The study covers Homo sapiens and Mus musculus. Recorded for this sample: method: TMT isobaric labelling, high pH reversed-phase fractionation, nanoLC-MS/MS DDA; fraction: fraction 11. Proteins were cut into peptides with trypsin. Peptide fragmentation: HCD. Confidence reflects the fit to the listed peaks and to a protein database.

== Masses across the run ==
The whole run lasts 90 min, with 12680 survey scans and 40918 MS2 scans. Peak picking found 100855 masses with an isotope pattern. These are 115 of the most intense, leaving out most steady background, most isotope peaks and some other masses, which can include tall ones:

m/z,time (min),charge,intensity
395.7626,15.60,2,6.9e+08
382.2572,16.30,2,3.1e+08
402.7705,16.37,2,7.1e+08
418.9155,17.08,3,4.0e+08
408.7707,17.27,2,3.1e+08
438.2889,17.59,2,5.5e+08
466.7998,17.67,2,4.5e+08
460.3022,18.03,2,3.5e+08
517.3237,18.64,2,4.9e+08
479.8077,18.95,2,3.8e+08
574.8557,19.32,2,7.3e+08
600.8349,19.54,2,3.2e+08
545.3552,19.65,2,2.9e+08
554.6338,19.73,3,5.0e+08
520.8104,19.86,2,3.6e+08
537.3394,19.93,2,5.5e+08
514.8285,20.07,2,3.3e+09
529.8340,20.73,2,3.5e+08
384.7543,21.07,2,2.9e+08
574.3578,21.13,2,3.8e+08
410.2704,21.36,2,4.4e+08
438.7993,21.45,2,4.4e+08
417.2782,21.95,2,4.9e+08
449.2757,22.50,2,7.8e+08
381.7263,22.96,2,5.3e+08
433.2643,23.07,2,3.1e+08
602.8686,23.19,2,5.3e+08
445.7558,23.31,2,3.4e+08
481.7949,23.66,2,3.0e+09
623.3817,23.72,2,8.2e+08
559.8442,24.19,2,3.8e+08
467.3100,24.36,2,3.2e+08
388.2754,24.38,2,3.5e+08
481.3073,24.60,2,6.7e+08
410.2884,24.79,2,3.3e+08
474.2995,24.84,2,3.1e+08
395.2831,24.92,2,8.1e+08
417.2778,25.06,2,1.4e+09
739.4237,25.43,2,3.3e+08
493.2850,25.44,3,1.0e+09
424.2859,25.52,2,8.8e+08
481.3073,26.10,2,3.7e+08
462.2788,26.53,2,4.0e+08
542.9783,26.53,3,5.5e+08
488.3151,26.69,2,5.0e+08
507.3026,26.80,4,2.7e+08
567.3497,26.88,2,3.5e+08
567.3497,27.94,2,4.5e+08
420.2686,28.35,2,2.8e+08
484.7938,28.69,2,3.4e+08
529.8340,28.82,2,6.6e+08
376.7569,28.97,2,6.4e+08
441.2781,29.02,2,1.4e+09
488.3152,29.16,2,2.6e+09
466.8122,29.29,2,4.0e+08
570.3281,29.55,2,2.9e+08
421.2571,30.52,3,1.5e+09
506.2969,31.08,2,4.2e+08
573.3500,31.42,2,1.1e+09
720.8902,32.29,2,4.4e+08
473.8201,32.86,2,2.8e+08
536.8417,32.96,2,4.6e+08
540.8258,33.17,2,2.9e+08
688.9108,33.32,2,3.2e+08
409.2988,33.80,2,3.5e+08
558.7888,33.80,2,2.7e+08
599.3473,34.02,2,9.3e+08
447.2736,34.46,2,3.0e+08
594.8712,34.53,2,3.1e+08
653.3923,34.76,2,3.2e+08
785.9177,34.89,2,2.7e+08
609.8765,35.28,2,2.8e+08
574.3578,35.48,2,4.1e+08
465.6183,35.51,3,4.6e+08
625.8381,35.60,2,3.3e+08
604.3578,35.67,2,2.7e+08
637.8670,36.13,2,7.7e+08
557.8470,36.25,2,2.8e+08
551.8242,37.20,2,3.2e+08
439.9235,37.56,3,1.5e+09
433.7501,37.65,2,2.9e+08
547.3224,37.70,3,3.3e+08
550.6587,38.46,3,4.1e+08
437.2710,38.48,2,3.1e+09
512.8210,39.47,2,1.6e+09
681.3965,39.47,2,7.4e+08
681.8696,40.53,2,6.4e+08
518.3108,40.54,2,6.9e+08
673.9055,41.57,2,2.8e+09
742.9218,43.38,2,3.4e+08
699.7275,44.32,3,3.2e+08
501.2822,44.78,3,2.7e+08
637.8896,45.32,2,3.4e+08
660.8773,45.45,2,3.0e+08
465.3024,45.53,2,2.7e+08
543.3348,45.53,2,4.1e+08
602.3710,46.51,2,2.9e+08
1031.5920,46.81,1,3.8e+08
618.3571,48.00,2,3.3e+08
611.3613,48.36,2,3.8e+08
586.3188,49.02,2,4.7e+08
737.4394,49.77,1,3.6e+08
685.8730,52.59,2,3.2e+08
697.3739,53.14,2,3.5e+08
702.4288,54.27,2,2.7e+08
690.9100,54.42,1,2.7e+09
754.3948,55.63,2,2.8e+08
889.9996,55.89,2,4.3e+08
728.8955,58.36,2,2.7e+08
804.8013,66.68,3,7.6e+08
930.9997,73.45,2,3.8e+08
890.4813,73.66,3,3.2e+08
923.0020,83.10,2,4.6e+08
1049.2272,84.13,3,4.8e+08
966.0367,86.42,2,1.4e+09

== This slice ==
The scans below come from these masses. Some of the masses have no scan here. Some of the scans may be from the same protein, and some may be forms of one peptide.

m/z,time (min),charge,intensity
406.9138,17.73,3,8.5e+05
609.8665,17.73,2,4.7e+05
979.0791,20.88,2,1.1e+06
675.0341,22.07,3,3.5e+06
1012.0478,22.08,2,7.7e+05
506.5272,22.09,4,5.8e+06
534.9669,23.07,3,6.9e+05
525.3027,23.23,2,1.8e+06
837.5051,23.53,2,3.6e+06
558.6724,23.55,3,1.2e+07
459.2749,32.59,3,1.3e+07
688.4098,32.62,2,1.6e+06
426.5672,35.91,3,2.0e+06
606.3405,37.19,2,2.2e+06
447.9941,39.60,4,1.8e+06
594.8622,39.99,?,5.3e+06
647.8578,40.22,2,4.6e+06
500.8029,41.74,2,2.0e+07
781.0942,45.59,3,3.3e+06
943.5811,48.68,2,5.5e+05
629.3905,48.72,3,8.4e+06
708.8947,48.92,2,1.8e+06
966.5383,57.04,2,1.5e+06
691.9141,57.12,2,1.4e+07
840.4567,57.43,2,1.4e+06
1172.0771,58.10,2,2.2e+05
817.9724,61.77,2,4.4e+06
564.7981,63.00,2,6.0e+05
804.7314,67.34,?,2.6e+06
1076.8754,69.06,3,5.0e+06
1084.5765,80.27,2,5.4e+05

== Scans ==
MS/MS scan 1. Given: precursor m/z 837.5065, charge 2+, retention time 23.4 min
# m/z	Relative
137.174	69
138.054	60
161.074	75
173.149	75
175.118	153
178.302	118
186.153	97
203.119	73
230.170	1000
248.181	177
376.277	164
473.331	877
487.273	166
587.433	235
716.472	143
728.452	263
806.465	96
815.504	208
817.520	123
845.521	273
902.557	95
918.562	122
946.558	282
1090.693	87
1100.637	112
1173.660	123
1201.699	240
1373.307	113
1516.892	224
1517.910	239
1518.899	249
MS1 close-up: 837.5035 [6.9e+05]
Plausible peptides:
1. (tmt)-K(tmt)EETPGTPK(tmt) | 99%
From: Translocation protein SEC62 (Sec62, Q8BU14)
Annotation:
mz,ion
230.170,tag ion
376.277,y1
473.331,y2
587.433,b1
716.472,b2
728.452,y5
817.520,a3
845.521,b3
918.562,a4
946.558,b4
1100.637,b6
1201.699,b7

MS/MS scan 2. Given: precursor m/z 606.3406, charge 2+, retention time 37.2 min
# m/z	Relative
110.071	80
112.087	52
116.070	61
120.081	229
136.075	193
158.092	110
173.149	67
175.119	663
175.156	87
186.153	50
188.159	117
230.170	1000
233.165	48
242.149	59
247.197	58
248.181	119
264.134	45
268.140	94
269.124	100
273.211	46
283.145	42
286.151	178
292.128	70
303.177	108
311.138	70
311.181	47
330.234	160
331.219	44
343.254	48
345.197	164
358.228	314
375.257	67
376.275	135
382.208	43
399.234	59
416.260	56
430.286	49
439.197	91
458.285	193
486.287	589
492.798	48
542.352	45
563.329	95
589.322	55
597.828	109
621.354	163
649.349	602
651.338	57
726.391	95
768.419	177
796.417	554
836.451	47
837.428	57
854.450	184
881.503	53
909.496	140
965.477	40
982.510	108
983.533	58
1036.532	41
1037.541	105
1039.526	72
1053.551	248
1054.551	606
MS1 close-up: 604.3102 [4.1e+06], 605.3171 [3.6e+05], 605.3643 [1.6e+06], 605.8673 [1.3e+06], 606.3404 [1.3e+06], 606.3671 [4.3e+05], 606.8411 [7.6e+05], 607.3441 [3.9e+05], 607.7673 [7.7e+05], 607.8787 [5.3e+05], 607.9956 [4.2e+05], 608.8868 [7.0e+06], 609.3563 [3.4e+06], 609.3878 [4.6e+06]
Plausible peptides:
1. (tmt)-QQYFIQR | 99%
From: Ubiquitin-protein ligase E3C (Ube3c, Q80U95)
Annotation:
mz,ion
112.087,imm(R-NH3)
120.081,imm(F)
136.075,imm(Y)
158.092,y1-NH3
175.119,y1
230.170,tag ion
242.149,int. IQ
264.134,int. QY-CO
283.145,int. YF-CO
286.151,y2-NH3
292.128,int. QY
303.177,y2
311.138,int. YF
330.234,a1
358.228,b1
399.234,y3-NH3
416.260,y3
439.197,int. QYF
486.287,b2
563.329,y4
597.828,p-NH3(2+)
621.354,a3
649.349,b3
726.391,y5
768.419,a4
796.417,b4
837.428,y6-NH3
854.450,y6
881.503,a5
909.496,b5

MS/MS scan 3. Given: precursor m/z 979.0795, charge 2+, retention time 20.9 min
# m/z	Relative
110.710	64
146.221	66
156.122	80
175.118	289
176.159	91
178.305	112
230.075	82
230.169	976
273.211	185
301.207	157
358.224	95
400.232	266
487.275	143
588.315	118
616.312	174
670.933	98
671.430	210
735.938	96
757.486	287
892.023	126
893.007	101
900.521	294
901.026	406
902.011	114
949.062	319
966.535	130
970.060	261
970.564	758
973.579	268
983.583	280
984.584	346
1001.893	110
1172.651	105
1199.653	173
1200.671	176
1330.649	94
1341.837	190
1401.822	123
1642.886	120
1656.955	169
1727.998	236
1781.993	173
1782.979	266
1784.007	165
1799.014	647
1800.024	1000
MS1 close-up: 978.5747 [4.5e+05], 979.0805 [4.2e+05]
Plausible peptides:
1. (tmt)-AGEEK(tmt)PEK(tmt)PQR at M+1 | 99%
From: PEST proteolytic signal-containing nuclear protein (Pcnp, Q6P8I4)
Annotation:
mz,ion
175.118,y1
230.169,tag ion
273.211,a1
301.207,b1
358.224,b2
400.232,y3
487.275,b3
588.315,a4
616.312,b4
670.933,y7(2+)
671.430,y7(2+) 13C
757.486,y4
970.060,p-NH3(2+)
970.564,p-NH3(2+) 13C
973.579,b5
983.583,y6
984.584,y6 13C
1199.653,b7

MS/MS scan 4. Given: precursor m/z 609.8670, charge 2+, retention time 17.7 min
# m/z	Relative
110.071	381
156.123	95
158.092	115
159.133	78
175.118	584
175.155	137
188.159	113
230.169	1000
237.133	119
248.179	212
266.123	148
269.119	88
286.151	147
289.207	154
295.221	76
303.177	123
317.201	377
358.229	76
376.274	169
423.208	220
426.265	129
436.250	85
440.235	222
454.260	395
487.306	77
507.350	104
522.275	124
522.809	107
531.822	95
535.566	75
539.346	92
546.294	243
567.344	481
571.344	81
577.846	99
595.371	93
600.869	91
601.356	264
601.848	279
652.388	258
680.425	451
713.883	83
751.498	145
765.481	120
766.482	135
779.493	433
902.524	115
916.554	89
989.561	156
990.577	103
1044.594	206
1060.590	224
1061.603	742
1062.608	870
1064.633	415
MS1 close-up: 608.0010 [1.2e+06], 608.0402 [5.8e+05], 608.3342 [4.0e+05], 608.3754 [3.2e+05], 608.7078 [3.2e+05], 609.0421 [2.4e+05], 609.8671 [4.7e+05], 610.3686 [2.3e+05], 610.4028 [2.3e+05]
Plausible peptides:
1. (tmt)-SHLIVHQR | 90%
From: Zinc finger protein 37 (Zfp37, P17141) (or a close relative)
Annotation:
mz,ion
110.071,imm(H)
158.092,y1-NH3
175.118,y1
230.169,tag ion
237.133,int. VH
266.123,int. HQ
286.151,y2-NH3
289.207,a1
303.177,y2
317.201,b1
423.208,y3-NH3
426.265,a2
436.250,b2-H2O
440.235,y3
454.260,b2
522.275,y4-NH3
522.809,b7(2+)
539.346,a3
567.344,b3
601.356,p-NH3(2+)
652.388,y5
680.425,b4
751.498,a5
779.493,b5
902.524,y7
916.554,b6

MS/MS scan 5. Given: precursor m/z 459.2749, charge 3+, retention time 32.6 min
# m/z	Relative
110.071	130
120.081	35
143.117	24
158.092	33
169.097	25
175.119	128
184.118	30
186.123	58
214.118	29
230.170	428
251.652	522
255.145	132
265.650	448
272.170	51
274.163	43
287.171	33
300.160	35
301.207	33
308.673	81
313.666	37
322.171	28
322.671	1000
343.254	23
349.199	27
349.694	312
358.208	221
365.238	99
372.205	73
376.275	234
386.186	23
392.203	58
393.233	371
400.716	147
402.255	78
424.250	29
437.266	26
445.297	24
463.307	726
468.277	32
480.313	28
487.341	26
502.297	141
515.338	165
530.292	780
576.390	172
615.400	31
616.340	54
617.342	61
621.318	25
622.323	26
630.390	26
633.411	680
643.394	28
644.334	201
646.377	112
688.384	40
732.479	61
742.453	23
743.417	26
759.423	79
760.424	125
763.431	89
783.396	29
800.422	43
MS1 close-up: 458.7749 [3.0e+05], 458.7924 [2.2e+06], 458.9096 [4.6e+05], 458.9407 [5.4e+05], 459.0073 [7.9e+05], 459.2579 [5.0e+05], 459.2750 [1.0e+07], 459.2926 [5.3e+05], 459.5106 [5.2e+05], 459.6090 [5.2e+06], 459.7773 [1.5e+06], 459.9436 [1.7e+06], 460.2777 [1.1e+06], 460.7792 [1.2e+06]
Plausible peptides:
1. (tmt)-YHNVGLSK(tmt) | 99%
From: Heterogeneous nuclear ribonucleoprotein D0 (Hnrnpd, Q60668)
Annotation:
mz,ion
110.071,imm(H)
186.123,int. NV-CO
214.118,int. NV
230.170,tag ion
265.650,b2(2+)
313.666,b3-H2O(2+)
322.671,b3(2+)
365.238,a1
372.205,b4(2+)
376.275,y1
392.203,b5-NH3(2+)
393.233,b1
400.716,b5(2+)
445.297,y2-H2O
463.307,y2
502.297,a2
530.292,b2
576.390,y3
615.400,y4-H2O
616.340,a3
633.411,y4
644.334,b3
732.479,y5
783.396,b5-NH3
800.422,b5

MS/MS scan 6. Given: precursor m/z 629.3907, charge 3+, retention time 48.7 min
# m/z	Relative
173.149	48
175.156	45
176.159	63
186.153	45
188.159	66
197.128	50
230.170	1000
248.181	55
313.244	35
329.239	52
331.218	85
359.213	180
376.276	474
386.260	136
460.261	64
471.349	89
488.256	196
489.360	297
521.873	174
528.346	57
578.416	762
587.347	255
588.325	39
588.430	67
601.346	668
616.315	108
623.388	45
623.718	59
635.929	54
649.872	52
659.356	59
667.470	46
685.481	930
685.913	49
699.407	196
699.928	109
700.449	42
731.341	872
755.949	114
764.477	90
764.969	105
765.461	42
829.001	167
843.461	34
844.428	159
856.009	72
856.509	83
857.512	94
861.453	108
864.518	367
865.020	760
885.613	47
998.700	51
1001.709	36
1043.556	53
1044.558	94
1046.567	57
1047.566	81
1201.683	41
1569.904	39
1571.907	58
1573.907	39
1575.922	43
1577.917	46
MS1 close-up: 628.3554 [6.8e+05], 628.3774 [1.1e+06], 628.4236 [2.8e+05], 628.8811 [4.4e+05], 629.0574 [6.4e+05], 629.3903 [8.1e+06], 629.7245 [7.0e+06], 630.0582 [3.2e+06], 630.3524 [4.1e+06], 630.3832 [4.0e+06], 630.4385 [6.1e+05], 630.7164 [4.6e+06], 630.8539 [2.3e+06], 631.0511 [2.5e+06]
Plausible peptides:
1. (tmt)-EEQDIK(tmt)PVIK(tmt) | 99%
From: Scaffold attachment factor B2 (Safb2, Q80YR5)
Annotation:
mz,ion
197.128,int. PV
230.170,tag ion
331.218,a1
359.213,b1
376.276,y1
460.261,a2
471.349,y2-H2O
488.256,b2
489.360,y2
521.873,y5(2+)
578.416,y6(2+)
588.325,a3
588.430,y3
601.346,b6(2+)
616.315,b3
623.388,p-H2O(3+)
623.718,p-NH3(3+)
635.929,y7(2+)
649.872,b7(2+)
667.470,y4-H2O
685.481,y4
699.407,b8(2+)
731.341,b4
755.949,b9(2+)
764.477,y9(2+)
844.428,b5
1201.683,b6

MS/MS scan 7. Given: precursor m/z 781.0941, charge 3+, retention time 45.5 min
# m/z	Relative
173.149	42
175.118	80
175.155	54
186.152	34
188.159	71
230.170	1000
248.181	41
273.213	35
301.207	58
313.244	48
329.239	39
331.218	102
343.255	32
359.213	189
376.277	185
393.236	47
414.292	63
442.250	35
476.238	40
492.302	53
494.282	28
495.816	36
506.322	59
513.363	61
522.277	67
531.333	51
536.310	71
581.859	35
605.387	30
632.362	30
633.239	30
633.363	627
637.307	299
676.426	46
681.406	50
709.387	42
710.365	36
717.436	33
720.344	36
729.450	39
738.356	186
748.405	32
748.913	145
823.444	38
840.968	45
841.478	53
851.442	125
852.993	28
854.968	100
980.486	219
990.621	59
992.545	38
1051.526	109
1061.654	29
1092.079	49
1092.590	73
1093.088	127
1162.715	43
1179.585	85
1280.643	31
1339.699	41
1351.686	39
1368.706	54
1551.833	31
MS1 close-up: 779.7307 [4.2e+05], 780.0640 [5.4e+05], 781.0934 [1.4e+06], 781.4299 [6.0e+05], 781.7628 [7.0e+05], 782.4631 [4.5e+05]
Plausible peptides:
1. (tmt)-EYDTLEAQTAK(tmt)PC(cam)K(tmt) | 99%
From: Ceramide synthase 1 (Cers1, P27545)
Annotation:
mz,ion
230.170,tag ion
331.218,a1
359.213,b1
376.277,y1
494.282,a2
495.816,y4(2+)
522.277,b2
531.333,y5(2+)
536.310,y2
581.859,y6(2+)
633.363,y3
637.307,b3
681.406,y8(2+)
710.365,a4
720.344,b4-H2O
738.356,b4
823.444,a5
851.442,b5
852.993,y11(2+)
854.968,b11(2+)
980.486,b6
990.621,y4
1051.526,b7
1061.654,y5
1162.715,y6
1179.585,b8
1280.643,b9
1351.686,b10

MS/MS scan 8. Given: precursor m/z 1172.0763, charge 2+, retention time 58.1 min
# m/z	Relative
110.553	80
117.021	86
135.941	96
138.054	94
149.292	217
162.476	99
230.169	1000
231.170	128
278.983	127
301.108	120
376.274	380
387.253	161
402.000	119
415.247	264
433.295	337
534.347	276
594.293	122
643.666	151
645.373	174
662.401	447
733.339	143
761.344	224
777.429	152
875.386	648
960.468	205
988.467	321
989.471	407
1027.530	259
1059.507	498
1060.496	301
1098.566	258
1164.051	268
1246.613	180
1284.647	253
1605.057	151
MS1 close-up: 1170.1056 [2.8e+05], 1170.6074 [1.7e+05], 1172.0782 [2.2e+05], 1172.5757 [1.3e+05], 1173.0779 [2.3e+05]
Plausible peptides:
1. (tmt)-GQC(cam)GENLAWASYDQTGK(tmt) | 99%
From: Golgi-associated plant pathogenesis-related protein 1 (Glipr2, Q9CYL5)
Annotation:
mz,ion
230.169,tag ion
231.170,tag ion 13C
376.274,y1
387.253,a2
415.247,b2
433.295,y2
534.347,y3
645.373,y4-NH3
662.401,y4
761.344,b5
777.429,y5
875.386,b6
960.468,a7
988.467,b7
1027.530,y7
1059.507,b8
1098.566,y8
1284.647,y9

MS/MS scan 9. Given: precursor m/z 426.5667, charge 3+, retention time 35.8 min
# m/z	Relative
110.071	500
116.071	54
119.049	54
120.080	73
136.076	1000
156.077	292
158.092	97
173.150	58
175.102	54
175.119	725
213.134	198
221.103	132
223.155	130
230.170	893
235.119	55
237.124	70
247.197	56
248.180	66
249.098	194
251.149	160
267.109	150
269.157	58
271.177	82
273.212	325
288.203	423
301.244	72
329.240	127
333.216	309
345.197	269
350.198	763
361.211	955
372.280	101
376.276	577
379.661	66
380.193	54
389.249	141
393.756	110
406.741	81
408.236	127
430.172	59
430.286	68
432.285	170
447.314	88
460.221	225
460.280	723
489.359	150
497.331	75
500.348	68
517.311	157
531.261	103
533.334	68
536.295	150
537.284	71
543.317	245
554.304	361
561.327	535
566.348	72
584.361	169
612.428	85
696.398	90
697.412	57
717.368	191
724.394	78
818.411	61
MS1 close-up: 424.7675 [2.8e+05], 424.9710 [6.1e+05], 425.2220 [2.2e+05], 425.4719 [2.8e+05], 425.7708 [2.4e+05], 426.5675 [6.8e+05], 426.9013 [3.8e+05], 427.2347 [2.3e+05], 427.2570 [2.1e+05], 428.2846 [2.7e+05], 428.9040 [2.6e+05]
Plausible peptides:
1. (tmt)-MVTYEHLR | 99%
From: Mitochondrial uncoupling protein 4 (Slc25a27, Q9D6D0)
Annotation:
mz,ion
110.071,imm(H)
136.076,imm(Y)
158.092,y1-NH3
175.119,y1
213.134,y3(2+)
223.155,int. HL-CO
230.170,tag ion
249.098,int. EH-H2O
251.149,int. HL
267.109,int. EH
271.177,y2-NH3
288.203,y2
333.216,a1
361.211,b1
380.193,int. EHL
408.236,y3-NH3
430.172,int. YEH
432.285,a2
460.280,b2
533.334,a3
536.295,y4-H2O
537.284,y4-NH3
543.317,b3-H2O
554.304,y4
561.327,b3
696.398,a4
717.368,y5
724.394,b4
818.411,y6

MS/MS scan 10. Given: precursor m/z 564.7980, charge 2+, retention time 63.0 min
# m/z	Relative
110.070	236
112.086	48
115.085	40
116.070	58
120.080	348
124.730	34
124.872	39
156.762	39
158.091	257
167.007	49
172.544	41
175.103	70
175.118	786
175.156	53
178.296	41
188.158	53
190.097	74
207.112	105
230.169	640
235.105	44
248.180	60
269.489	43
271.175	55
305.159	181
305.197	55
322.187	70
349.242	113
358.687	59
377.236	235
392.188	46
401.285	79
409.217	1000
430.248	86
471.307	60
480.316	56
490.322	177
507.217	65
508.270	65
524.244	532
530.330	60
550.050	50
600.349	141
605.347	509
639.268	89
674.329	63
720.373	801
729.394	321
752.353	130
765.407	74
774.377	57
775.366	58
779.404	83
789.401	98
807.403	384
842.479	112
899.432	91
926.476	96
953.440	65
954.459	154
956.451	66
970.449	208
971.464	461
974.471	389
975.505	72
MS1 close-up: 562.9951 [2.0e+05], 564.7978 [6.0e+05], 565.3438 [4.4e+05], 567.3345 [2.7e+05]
Plausible peptides:
1. (tmt)-FLDDSFR | 99%
From: CMP-N-acetylneuraminate-beta-1,4-galactoside alpha-2,3-sialyltransferase (St3gal3, P97325) (or a close relative)
Annotation:
mz,ion
112.086,imm(R-NH3)
120.080,imm(F)
158.091,y1-NH3
175.118,y1
207.112,int. SF-CO
230.169,tag ion
235.105,int. SF
305.159,y2-NH3
322.187,y2
349.242,a1
377.236,b1
392.188,y3-NH3
409.217,y3
490.322,b2
507.217,y4-NH3
524.244,y4
605.347,b3
639.268,y5
720.373,b4
752.353,y6
789.401,b5-H2O
807.403,b5

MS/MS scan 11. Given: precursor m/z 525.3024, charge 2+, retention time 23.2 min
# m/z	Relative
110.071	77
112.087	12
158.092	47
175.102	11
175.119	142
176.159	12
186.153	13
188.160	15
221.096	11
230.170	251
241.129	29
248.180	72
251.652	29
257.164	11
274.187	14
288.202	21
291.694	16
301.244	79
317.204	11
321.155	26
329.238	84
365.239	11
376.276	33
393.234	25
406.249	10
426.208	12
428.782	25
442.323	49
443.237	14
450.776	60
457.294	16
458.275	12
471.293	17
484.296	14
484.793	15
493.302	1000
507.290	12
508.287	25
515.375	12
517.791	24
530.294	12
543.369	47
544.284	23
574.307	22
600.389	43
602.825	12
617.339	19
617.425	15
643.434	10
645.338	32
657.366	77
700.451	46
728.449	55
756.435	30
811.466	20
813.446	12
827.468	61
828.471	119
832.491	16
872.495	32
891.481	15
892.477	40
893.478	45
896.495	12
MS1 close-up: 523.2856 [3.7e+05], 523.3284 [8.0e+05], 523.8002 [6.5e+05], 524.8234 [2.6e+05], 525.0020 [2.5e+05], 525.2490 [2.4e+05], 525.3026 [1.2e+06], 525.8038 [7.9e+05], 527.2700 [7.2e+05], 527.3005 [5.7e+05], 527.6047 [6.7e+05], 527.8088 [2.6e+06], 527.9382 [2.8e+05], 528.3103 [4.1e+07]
Plausible peptides:
1. (tmt)-VLTGQM(ox)R | 65%
2. (tmt)-VITGQM(ox)R | 10%
From: Ceramide synthase 1 (Cers1, P27545) (or a close relative), if the peptide is right
Annotation for the first candidate:
mz,ion
112.087,imm(R-NH3)
158.092,y1-NH3
175.119,y1
230.170,tag ion
301.244,a1
329.238,b1
442.323,b2
443.237,y4-CH4SO
493.302,p-CH4SO(2+)
515.375,a3
543.369,b3
544.284,y5-CH4SO
600.389,b4
657.366,y6-CH4SO
700.451,a5
728.449,b5

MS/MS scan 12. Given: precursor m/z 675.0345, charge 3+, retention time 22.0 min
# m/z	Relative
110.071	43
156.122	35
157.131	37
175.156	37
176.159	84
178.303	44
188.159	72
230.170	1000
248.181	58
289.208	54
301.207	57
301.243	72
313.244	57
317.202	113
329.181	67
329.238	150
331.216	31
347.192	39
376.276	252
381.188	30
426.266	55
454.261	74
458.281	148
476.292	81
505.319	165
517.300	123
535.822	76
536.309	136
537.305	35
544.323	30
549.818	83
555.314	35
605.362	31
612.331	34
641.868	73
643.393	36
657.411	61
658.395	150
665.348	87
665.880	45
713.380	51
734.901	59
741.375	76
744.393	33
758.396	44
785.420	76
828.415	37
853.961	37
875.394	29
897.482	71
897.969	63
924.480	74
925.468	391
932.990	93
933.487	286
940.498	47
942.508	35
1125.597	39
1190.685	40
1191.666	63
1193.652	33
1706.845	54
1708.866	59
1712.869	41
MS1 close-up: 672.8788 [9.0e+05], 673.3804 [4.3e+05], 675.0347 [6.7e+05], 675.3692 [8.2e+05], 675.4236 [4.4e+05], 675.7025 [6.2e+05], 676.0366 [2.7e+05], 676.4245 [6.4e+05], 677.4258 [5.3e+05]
Plausible peptides:
1. (tmt)-SHTGEK(tmt)PYEC(cam)K(tmt) | 99%
From: Zinc finger protein 37 (Zfp37, P17141) (or a close relative)
Annotation:
mz,ion
110.071,imm(H)
230.170,tag ion
289.208,a1
317.202,b1
376.276,y1
426.266,a2
454.261,b2
536.309,y2
537.305,b3-H2O
549.818,b6(2+)
555.314,b3
612.331,b4
641.868,y6(2+)
665.348,y3
713.380,a5
734.901,y8(2+)
741.375,b5
744.393,b9(2+)
785.420,y9(2+)
828.415,y4
853.961,y10(2+)
925.468,y5

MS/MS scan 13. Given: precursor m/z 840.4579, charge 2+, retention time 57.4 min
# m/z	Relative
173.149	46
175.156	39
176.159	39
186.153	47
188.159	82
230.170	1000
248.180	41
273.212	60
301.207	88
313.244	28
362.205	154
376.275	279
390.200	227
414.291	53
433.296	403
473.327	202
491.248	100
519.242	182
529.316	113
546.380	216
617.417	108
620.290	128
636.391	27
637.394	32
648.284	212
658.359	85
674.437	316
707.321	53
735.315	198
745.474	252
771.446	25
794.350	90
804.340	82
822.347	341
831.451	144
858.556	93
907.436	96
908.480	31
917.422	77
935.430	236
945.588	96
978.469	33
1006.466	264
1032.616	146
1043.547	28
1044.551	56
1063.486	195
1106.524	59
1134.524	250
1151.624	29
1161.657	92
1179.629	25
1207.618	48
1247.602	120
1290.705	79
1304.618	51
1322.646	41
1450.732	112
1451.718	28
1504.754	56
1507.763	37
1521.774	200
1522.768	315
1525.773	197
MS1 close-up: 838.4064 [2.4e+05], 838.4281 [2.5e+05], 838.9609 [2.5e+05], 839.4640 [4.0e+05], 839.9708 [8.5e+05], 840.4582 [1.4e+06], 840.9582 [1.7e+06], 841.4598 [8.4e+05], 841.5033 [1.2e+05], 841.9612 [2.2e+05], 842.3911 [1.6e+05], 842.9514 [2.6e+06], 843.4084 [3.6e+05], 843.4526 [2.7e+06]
Plausible peptides:
1. (tmt)-C(cam)EESSLAGALGK(tmt) | 99%
From: Nucleolar protein 11 (Nol11, Q8BJW5)
Annotation:
mz,ion
230.170,tag ion
362.205,a1
376.275,y1
390.200,b1
433.296,y2
491.248,a2
519.242,b2
546.380,y3
617.417,y4
620.290,a3
648.284,b3
674.437,y5
707.321,a4
735.315,b4
745.474,y6
794.350,a5
804.340,b5-H2O
822.347,b5
831.451,p-H2O(2+)
858.556,y7
907.436,a6
917.422,b6-H2O
935.430,b6
945.588,y8
978.469,a7
1006.466,b7
1032.616,y9
1063.486,b8
1106.524,a9
1134.524,b9
1161.657,y10
1247.602,b10
1290.705,y11
1304.618,b11

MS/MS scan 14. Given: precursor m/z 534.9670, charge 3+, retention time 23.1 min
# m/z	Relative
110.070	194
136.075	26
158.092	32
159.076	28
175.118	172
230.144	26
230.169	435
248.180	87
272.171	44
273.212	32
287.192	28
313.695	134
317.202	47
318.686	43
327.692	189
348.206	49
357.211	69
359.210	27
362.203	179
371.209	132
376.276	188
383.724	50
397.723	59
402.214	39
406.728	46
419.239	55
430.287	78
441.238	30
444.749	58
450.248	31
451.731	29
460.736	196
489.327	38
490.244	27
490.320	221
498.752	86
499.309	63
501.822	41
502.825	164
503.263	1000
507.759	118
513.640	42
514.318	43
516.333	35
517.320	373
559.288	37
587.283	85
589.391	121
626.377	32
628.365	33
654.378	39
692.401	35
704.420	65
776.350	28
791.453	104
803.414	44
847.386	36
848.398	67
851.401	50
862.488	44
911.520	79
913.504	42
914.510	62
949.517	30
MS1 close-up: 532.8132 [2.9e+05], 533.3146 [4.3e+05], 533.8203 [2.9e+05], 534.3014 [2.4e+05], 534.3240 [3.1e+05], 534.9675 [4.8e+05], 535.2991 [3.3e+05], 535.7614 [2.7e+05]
Plausible peptides:
1. (tmt)-SLSHSASDVNK(tmt) | 99%
From: Zinc finger protein 37 (Zfp37, P17141)
Annotation:
mz,ion
110.070,imm(H)
159.076,int. SA
230.169,tag ion
317.202,b1
318.686,b4-H2O(2+)
327.692,b4(2+)
362.203,b5-H2O(2+)
371.209,b5(2+)
376.276,y1
397.723,b6-H2O(2+)
406.728,b6(2+)
430.287,b2
441.238,b7-H2O(2+)
450.248,b7(2+)
489.327,a3
490.320,y2
498.752,b8-H2O(2+)
499.309,b3-H2O
507.759,b8(2+)
517.320,b3
589.391,y3
654.378,b4
704.420,y4
791.453,y5
862.488,y6
949.517,y7

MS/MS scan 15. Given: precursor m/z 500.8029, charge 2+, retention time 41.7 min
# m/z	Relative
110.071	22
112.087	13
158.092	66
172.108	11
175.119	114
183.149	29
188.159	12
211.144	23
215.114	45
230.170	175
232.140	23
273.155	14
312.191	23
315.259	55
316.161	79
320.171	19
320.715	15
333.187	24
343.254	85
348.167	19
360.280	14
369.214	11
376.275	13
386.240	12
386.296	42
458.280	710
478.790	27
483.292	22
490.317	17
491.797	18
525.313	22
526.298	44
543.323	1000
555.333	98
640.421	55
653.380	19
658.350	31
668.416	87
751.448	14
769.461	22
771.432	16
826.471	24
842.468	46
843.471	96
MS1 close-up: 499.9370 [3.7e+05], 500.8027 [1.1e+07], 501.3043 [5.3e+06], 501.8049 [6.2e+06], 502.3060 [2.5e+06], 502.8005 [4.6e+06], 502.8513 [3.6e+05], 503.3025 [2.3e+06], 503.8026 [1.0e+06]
Plausible peptides:
1. (tmt)-LDPITGR | 99%
From: Heterogeneous nuclear ribonucleoprotein D0 (Hnrnpd, Q60668)
Annotation:
mz,ion
112.087,imm(R-NH3)
158.092,y1-NH3
175.119,y1
183.149,int. PI-CO
211.144,int. PI
215.114,y2-NH3
230.170,tag ion
232.140,y2
312.191,int. PIT
315.259,a1
316.161,y3-NH3
333.187,y3
343.254,b1
369.214,int. PITG
458.280,b2
491.797,p-H2O(2+)
525.313,y5-H2O
526.298,y5-NH3
543.323,y5
555.333,b3
640.421,a4
658.350,y6
668.416,b4
751.448,b5-H2O
769.461,b5

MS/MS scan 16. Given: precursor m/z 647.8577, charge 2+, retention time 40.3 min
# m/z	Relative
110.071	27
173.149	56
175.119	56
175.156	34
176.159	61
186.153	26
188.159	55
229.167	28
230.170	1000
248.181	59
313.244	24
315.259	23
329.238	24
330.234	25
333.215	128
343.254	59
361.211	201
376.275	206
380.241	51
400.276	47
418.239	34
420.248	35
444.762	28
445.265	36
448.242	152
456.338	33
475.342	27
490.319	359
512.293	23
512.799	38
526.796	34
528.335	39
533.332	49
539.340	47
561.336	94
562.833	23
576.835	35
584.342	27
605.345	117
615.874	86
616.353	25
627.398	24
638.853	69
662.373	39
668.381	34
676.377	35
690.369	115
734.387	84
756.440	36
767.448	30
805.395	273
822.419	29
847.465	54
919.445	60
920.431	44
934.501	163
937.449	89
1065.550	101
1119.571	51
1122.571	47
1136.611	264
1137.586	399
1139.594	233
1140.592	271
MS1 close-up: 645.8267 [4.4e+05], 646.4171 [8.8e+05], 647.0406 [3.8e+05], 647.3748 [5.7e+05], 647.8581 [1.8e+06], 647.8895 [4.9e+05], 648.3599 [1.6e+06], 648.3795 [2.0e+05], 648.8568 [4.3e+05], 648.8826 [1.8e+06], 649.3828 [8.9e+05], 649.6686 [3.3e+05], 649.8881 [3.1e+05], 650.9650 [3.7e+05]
Plausible peptides:
1. (tmt)-MSLEDNK(tmt) | 99%
From: Transformation/transcription domain-associated protein (TRRAP, Q9Y4A5, Homo sapiens)
Annotation:
mz,ion
230.170,tag ion
333.215,a1
361.211,b1
376.275,y1
420.248,a2
448.242,b2
490.319,y2
533.332,a3
605.345,y3
638.853,p-H2O(2+)
662.373,a4
690.369,b4
734.387,y4
805.395,b5
847.465,y5
919.445,b6
934.501,y6

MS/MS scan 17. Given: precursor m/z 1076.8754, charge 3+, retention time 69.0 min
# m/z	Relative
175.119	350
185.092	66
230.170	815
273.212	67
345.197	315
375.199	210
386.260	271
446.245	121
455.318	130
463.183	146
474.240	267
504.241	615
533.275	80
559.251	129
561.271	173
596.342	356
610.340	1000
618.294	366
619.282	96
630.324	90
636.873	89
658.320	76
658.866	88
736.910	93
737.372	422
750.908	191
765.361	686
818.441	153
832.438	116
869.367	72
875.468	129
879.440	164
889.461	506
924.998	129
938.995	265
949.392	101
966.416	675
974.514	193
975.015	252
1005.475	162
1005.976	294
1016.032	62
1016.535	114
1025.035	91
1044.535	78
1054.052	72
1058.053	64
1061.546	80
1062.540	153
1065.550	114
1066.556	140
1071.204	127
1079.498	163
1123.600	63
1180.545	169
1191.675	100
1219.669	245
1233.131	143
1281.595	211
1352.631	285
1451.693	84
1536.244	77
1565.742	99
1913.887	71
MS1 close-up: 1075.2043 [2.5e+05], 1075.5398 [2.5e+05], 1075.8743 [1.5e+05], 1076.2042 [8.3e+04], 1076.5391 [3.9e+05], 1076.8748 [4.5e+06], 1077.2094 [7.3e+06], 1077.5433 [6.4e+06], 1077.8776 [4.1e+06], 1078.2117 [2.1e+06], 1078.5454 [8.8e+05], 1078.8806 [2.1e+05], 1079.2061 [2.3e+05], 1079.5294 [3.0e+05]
Plausible peptides:
1. (tmt)-DESGFPK(tmt)PPSYNVATTLPSYDEAER | 99%
From: NEDD4 family-interacting protein 1 (Ndfip1, Q8R0W6)
Annotation:
mz,ion
175.119,y1
185.092,int. PS
230.170,tag ion
345.197,b1
375.199,y3
446.245,a2
455.318,int. PK(tmt)
463.183,int. PSYD
474.240,b2
504.241,y4
533.275,a3
559.251,int. PPSYN
561.271,b3
610.340,b7(2+)
618.294,b4
658.320,int. PPSYNV
658.866,b8(2+)
750.908,b10(2+)
765.361,b5
832.438,b11(2+)
869.367,y7
889.461,b12(2+)
938.995,b13(2+)
949.392,y8-NH3
966.416,y8
974.514,b14(2+)
975.015,b14(2+) 13C
1005.475,y18(2+)
1005.976,y18(2+) 13C
1016.032,b15-H2O(2+)
1016.535,b15-H2O(2+) 13C
1025.035,b15(2+)
1066.556,b16-H2O(2+)
1071.204,p-NH3(3+)
1079.498,y9
1123.600,b17-NH3(2+)
1180.545,y10
1191.675,a7
1219.669,b7
1281.595,y11
1352.631,y12
1451.693,y13
1565.742,y14

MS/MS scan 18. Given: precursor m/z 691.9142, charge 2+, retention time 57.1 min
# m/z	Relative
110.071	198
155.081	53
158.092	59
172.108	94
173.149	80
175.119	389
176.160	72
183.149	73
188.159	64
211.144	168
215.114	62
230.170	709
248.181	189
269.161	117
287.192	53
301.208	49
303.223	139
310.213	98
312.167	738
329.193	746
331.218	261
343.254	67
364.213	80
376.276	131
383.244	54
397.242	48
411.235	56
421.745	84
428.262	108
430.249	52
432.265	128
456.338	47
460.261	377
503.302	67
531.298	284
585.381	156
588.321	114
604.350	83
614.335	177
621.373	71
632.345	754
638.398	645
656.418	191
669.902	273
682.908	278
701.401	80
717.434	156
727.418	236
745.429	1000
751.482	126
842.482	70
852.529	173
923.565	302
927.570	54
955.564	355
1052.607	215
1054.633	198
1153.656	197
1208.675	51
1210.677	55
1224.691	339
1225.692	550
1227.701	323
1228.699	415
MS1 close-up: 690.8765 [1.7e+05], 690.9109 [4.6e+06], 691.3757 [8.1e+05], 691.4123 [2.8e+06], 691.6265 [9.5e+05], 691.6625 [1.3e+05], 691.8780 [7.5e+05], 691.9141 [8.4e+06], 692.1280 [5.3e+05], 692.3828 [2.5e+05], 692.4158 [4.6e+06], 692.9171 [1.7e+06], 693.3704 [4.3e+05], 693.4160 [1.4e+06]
Plausible peptides:
1. (tmt)-TEATIPLVPGR | 99%
From: NEDD4 family-interacting protein 1 (Ndfip1, Q8R0W6)
Annotation:
mz,ion
155.081,int. PG
158.092,y1-NH3
175.119,y1
183.149,int. IP-CO
211.144,int. IP
215.114,y2-NH3
230.170,tag ion
303.223,a1
310.213,int. PLV
312.167,y3-NH3
329.193,y3
331.218,b1
411.235,y4-NH3
428.262,y4
432.265,a2
460.261,b2
503.302,a3
531.298,b3
604.350,a4
614.335,b4-H2O
621.373,y6-NH3
632.345,b4
638.398,y6
682.908,p-H2O(2+)
717.434,a5
727.418,b5-H2O
745.429,b5
751.482,y7
842.482,b6
852.529,y8
923.565,y9
927.570,a7
955.564,b7
1052.607,y10
1054.633,b8

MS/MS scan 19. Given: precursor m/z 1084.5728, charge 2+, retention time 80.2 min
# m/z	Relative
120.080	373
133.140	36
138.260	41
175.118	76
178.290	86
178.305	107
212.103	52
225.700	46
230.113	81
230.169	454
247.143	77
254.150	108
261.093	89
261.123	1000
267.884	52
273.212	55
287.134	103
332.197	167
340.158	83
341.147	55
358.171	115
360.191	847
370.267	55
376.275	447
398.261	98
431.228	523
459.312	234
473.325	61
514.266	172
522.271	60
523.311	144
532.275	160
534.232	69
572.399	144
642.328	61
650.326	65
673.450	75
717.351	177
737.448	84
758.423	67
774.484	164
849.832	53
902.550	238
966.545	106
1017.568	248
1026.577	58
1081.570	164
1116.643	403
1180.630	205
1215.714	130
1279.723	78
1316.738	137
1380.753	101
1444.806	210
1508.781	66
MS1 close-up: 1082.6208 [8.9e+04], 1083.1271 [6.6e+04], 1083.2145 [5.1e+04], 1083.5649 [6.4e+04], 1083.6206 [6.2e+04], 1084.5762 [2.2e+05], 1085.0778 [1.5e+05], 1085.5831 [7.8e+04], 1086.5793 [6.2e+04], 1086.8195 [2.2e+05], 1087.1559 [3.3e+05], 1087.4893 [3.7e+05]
Plausible peptides:
1. (ac)-AFVATQGATVVDQTTLM(ox)K(tmt) | 99%
From: Transformation/transcription domain-associated protein (TRRAP, Q9Y4A5, Homo sapiens)
Annotation:
mz,ion
120.080,imm(F)
212.103,int. TQ-H2O
230.113,int. TQ
230.169,tag ion
247.143,int. FV
261.123,b2
287.134,int. TQG
332.197,a3
358.171,int. ATQG
360.191,b3
376.275,y1
431.228,b4
459.312,y2-CH4SO
514.266,b5-H2O
523.311,y2
532.275,b5
572.399,y3-CH4SO
642.328,b6-H2O
717.351,b7
737.448,y4
902.550,y6-CH4SO
966.545,y6
1017.568,y7-CH4SO
1081.570,y7
1116.643,y8-CH4SO
1180.630,y8
1215.714,y9-CH4SO
1279.723,y9
1380.753,y10

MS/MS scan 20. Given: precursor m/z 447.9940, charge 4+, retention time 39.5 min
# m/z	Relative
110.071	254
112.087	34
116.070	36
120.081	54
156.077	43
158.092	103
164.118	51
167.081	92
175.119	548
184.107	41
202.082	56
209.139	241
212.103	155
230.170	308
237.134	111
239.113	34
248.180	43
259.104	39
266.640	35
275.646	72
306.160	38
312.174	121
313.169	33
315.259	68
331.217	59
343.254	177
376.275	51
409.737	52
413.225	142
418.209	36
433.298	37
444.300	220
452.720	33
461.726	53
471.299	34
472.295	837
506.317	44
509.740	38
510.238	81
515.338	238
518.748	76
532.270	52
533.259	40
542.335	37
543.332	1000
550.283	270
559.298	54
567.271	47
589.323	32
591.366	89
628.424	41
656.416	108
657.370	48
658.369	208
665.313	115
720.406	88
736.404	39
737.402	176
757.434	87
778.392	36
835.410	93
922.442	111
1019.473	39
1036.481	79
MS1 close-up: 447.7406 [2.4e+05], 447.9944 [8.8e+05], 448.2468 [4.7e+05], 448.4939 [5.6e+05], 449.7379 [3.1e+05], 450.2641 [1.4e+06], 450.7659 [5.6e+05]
Plausible peptides:
1. (tmt)-LEAIPNSGLDHTHR | 99%
From: Choline transporter-like protein 1 (Slc44a1, Q6X893)
Annotation:
mz,ion
110.071,imm(H)
112.087,imm(R-NH3)
158.092,y1-NH3
175.119,y1
184.107,int. PN-CO
202.082,int. NS
212.103,int. PN
230.170,tag ion
239.113,int. HT
259.104,int. NSG
266.640,y4-H2O(2+)
275.646,y4(2+)
312.174,y2
315.259,a1
343.254,b1
413.225,y3
418.209,y7(2+)
444.300,a2
452.720,y8-H2O(2+)
461.726,y8(2+)
472.295,b2
509.740,y9-H2O(2+)
510.238,y9-NH3(2+)
515.338,a3
518.748,y9(2+)
532.270,y4-H2O
533.259,y4-NH3
543.332,b3
550.283,y4
567.271,y10(2+)
628.424,a4
656.416,b4
665.313,y5
778.392,y6
835.410,y7
922.442,y8
1019.473,y9-NH3
1036.481,y9

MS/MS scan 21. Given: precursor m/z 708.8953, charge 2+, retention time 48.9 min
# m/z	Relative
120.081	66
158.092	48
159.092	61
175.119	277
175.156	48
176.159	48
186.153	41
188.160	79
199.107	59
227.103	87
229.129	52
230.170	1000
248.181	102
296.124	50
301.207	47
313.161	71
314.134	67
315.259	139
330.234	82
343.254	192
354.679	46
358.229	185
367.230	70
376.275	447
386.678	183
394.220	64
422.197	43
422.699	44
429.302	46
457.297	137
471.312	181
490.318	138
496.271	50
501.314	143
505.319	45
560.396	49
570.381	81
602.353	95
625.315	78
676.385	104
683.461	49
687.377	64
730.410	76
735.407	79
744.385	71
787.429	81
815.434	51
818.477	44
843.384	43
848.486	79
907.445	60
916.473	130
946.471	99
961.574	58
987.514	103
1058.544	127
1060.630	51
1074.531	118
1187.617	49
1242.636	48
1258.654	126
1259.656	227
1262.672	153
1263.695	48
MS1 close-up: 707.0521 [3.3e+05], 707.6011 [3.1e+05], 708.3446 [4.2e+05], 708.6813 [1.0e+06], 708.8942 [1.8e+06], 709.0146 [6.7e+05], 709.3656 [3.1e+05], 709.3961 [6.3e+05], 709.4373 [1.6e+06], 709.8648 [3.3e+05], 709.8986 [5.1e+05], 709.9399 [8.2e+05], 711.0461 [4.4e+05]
Plausible peptides:
1. (tmt)-LQMQGEAALAR | 50%
2. (tmt)-LQMQGEAAIAR | 50%
From: Mitochondrial uncoupling protein 4 (Slc25a27, Q9D6D0)
Annotation for the first candidate:
mz,ion
158.092,y1-NH3
175.119,y1
229.129,y2-NH3
230.170,tag ion
315.259,a1
343.254,b1
471.312,b2
501.314,y5
602.353,b3
687.377,y7
730.410,b4
787.429,b5
815.434,y8
916.473,b6
946.471,y9
987.514,b7
1058.544,b8
1074.531,y10
Further peaks fit a co-eluting peptide: (tmt)-QVILTEEK(tmt)/2 at m/z 709.44, with y1 376.275, b2 457.297, y2 505.319, b3 570.381, b4 683.461, y4 735.407, y5 848.486, y6 961.574

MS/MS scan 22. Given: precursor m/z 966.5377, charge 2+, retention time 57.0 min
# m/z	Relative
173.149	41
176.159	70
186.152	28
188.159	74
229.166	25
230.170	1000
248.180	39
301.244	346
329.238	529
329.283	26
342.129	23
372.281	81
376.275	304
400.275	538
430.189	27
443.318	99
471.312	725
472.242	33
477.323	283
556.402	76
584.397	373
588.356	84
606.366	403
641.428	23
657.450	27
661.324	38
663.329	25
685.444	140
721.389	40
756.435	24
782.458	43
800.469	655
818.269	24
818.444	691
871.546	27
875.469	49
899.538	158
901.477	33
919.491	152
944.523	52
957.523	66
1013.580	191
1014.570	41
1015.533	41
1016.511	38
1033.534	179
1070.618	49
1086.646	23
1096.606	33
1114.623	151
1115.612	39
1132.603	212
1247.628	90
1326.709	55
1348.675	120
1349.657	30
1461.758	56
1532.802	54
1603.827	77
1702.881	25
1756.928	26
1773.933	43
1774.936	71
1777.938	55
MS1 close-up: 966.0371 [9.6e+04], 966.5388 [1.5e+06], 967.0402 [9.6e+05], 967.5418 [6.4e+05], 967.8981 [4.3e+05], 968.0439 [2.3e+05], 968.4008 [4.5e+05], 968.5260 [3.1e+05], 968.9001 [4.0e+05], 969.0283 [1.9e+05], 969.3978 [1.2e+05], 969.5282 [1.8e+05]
Plausible peptides:
1. (tmt)-VAALTDVNTPDETK(tmt) | 99%
From: Transformation/transcription domain-associated protein (TRRAP, Q9Y4A5, Homo sapiens)
Annotation:
mz,ion
230.170,tag ion
301.244,a1
329.238,b1
342.129,int. PDE
372.281,a2
376.275,y1
400.275,b2
430.189,int. TDVN
443.318,a3
471.312,b3
477.323,y2
556.402,a4
584.397,b4
588.356,y3-H2O
606.366,y3
657.450,a5
685.444,b5
721.389,y4
782.458,b6-H2O
800.469,b6
818.444,y5
871.546,a7
899.538,b7
901.477,y6-H2O
919.491,y6
957.523,p-H2O(2+)
1013.580,b8
1015.533,y7-H2O
1016.511,y7-NH3
1033.534,y7
1114.623,b9
1132.603,y8
1247.628,y9
1326.709,b11
1348.675,y10
1461.758,y11
1532.802,y12
1603.827,y13

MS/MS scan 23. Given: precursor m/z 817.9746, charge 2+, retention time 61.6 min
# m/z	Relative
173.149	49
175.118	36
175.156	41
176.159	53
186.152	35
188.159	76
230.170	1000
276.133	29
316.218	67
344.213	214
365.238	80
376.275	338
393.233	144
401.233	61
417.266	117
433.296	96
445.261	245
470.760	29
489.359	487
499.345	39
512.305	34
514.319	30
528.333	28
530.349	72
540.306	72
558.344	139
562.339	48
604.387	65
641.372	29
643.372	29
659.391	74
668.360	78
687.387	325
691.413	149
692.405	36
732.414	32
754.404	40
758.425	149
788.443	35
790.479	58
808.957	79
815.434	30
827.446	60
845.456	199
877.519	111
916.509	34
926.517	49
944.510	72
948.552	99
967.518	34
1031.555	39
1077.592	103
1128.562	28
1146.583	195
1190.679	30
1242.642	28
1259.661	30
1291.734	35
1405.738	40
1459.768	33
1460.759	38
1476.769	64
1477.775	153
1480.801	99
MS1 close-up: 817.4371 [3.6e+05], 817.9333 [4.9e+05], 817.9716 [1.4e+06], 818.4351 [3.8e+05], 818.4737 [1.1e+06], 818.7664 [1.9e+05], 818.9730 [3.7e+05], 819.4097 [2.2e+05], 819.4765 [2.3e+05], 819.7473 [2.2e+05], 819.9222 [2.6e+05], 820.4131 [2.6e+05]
Plausible peptides:
1. (tmt)-NTLEASVSDLK(tmt) | 99%
From: Scaffold attachment factor B2 (Safb2, Q80YR5)
Annotation:
mz,ion
230.170,tag ion
316.218,a1
344.213,b1
376.275,y1
417.266,a2
445.261,b2
489.359,y2
530.349,a3
558.344,b3
604.387,y3
659.391,a4
687.387,b4
691.413,y4
758.425,b5
790.479,y5
827.446,b6-H2O
845.456,b6
877.519,y6
926.517,b7-H2O
948.552,y7
1031.555,b8
1077.592,y8
1128.562,b9-H2O
1146.583,b9
1190.679,y9
1242.642,b10-NH3
1259.661,b10
1291.734,y10

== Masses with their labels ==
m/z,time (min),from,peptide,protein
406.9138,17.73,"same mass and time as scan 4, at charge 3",(tmt)-SHLIVHQR,Zfp37 (or a close relative)
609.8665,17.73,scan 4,(tmt)-SHLIVHQR,Zfp37 (or a close relative)
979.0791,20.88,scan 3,(tmt)-AGEEK(tmt)PEK(tmt)PQR at M+1,Pcnp
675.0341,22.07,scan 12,(tmt)-SHTGEK(tmt)PYEC(cam)K(tmt),Zfp37 (or a close relative)
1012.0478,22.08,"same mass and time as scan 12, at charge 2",(tmt)-SHTGEK(tmt)PYEC(cam)K(tmt),Zfp37 (or a close relative)
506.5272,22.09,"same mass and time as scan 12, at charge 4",(tmt)-SHTGEK(tmt)PYEC(cam)K(tmt),Zfp37 (or a close relative)
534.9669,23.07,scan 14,(tmt)-SLSHSASDVNK(tmt),Zfp37
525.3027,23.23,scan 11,(tmt)-VLTGQM(ox)R (uncertain),"Cers1 (or a close relative), if the peptide is right"
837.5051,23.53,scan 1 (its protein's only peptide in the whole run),(tmt)-K(tmt)EETPGTPK(tmt),Sec62 (rests on one peptide)
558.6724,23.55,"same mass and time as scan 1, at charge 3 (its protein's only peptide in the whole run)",(tmt)-K(tmt)EETPGTPK(tmt),Sec62 (rests on one peptide)
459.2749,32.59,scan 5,(tmt)-YHNVGLSK(tmt),Hnrnpd
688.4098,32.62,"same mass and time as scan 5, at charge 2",(tmt)-YHNVGLSK(tmt),Hnrnpd
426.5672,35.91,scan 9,(tmt)-MVTYEHLR,Slc25a27
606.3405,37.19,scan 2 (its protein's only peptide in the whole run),(tmt)-QQYFIQR,Ube3c (rests on one peptide)
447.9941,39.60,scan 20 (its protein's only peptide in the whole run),(tmt)-LEAIPNSGLDHTHR,Slc44a1 (rests on one peptide)
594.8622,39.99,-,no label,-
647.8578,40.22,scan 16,(tmt)-MSLEDNK(tmt),TRRAP
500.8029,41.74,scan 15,(tmt)-LDPITGR,Hnrnpd
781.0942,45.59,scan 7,(tmt)-EYDTLEAQTAK(tmt)PC(cam)K(tmt),Cers1
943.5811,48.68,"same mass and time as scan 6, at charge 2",(tmt)-EEQDIK(tmt)PVIK(tmt),Safb2
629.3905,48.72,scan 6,(tmt)-EEQDIK(tmt)PVIK(tmt),Safb2
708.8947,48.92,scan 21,(tmt)-LQMQGEAALAR (I or L uncertain),Slc25a27
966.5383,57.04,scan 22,(tmt)-VAALTDVNTPDETK(tmt),TRRAP
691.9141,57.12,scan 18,(tmt)-TEATIPLVPGR,Ndfip1
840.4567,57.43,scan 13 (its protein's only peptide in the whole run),(tmt)-C(cam)EESSLAGALGK(tmt),Nol11 (rests on one peptide)
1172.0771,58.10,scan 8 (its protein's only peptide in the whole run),(tmt)-GQC(cam)GENLAWASYDQTGK(tmt),Glipr2 (rests on one peptide)
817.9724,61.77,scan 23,(tmt)-NTLEASVSDLK(tmt),Safb2
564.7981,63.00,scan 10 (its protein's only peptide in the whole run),(tmt)-FLDDSFR,St3gal3 (or a close relative) (rests on one peptide)
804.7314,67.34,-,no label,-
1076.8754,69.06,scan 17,(tmt)-DESGFPK(tmt)PPSYNVATTLPSYDEAER,Ndfip1
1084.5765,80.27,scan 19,(ac)-AFVATQGATVVDQTTLM(ox)K(tmt),TRRAP

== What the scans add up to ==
- Scans 4, 12 and 14: 3 peptides of Zinc finger protein 37 (Zfp37, P17141). These scans cover residues 173-183, 360-370 and 520-527 of its 594 residues. 2 of the peptides could also come from a close relative.
- Scans 5 and 15: 2 peptides of Heterogeneous nuclear ribonucleoprotein D0 (Hnrnpd, Q60668). These scans cover residues 130-136 and 244-251 of its 355 residues.
- Scans 6 and 23: 2 peptides of Scaffold attachment factor B2 (Safb2, Q80YR5). These scans cover residues 184-194 and 430-439 of its 991 residues.
- Scans 9 and 21: 2 peptides of Mitochondrial uncoupling protein 4 (Slc25a27, Q9D6D0). These scans cover residues 46-56 and 105-112 of its 322 residues.
- Scans 16, 19 and 22: 3 peptides of Transformation/transcription domain-associated protein (TRRAP, Q9Y4A5, Homo sapiens). These scans cover residues 2-19, 25-38 and 975-981 of its 3859 residues.
- Scans 17 and 18: 2 peptides of NEDD4 family-interacting protein 1 (Ndfip1, Q8R0W6). These scans cover residues 57-81 and 84-94 of its 221 residues.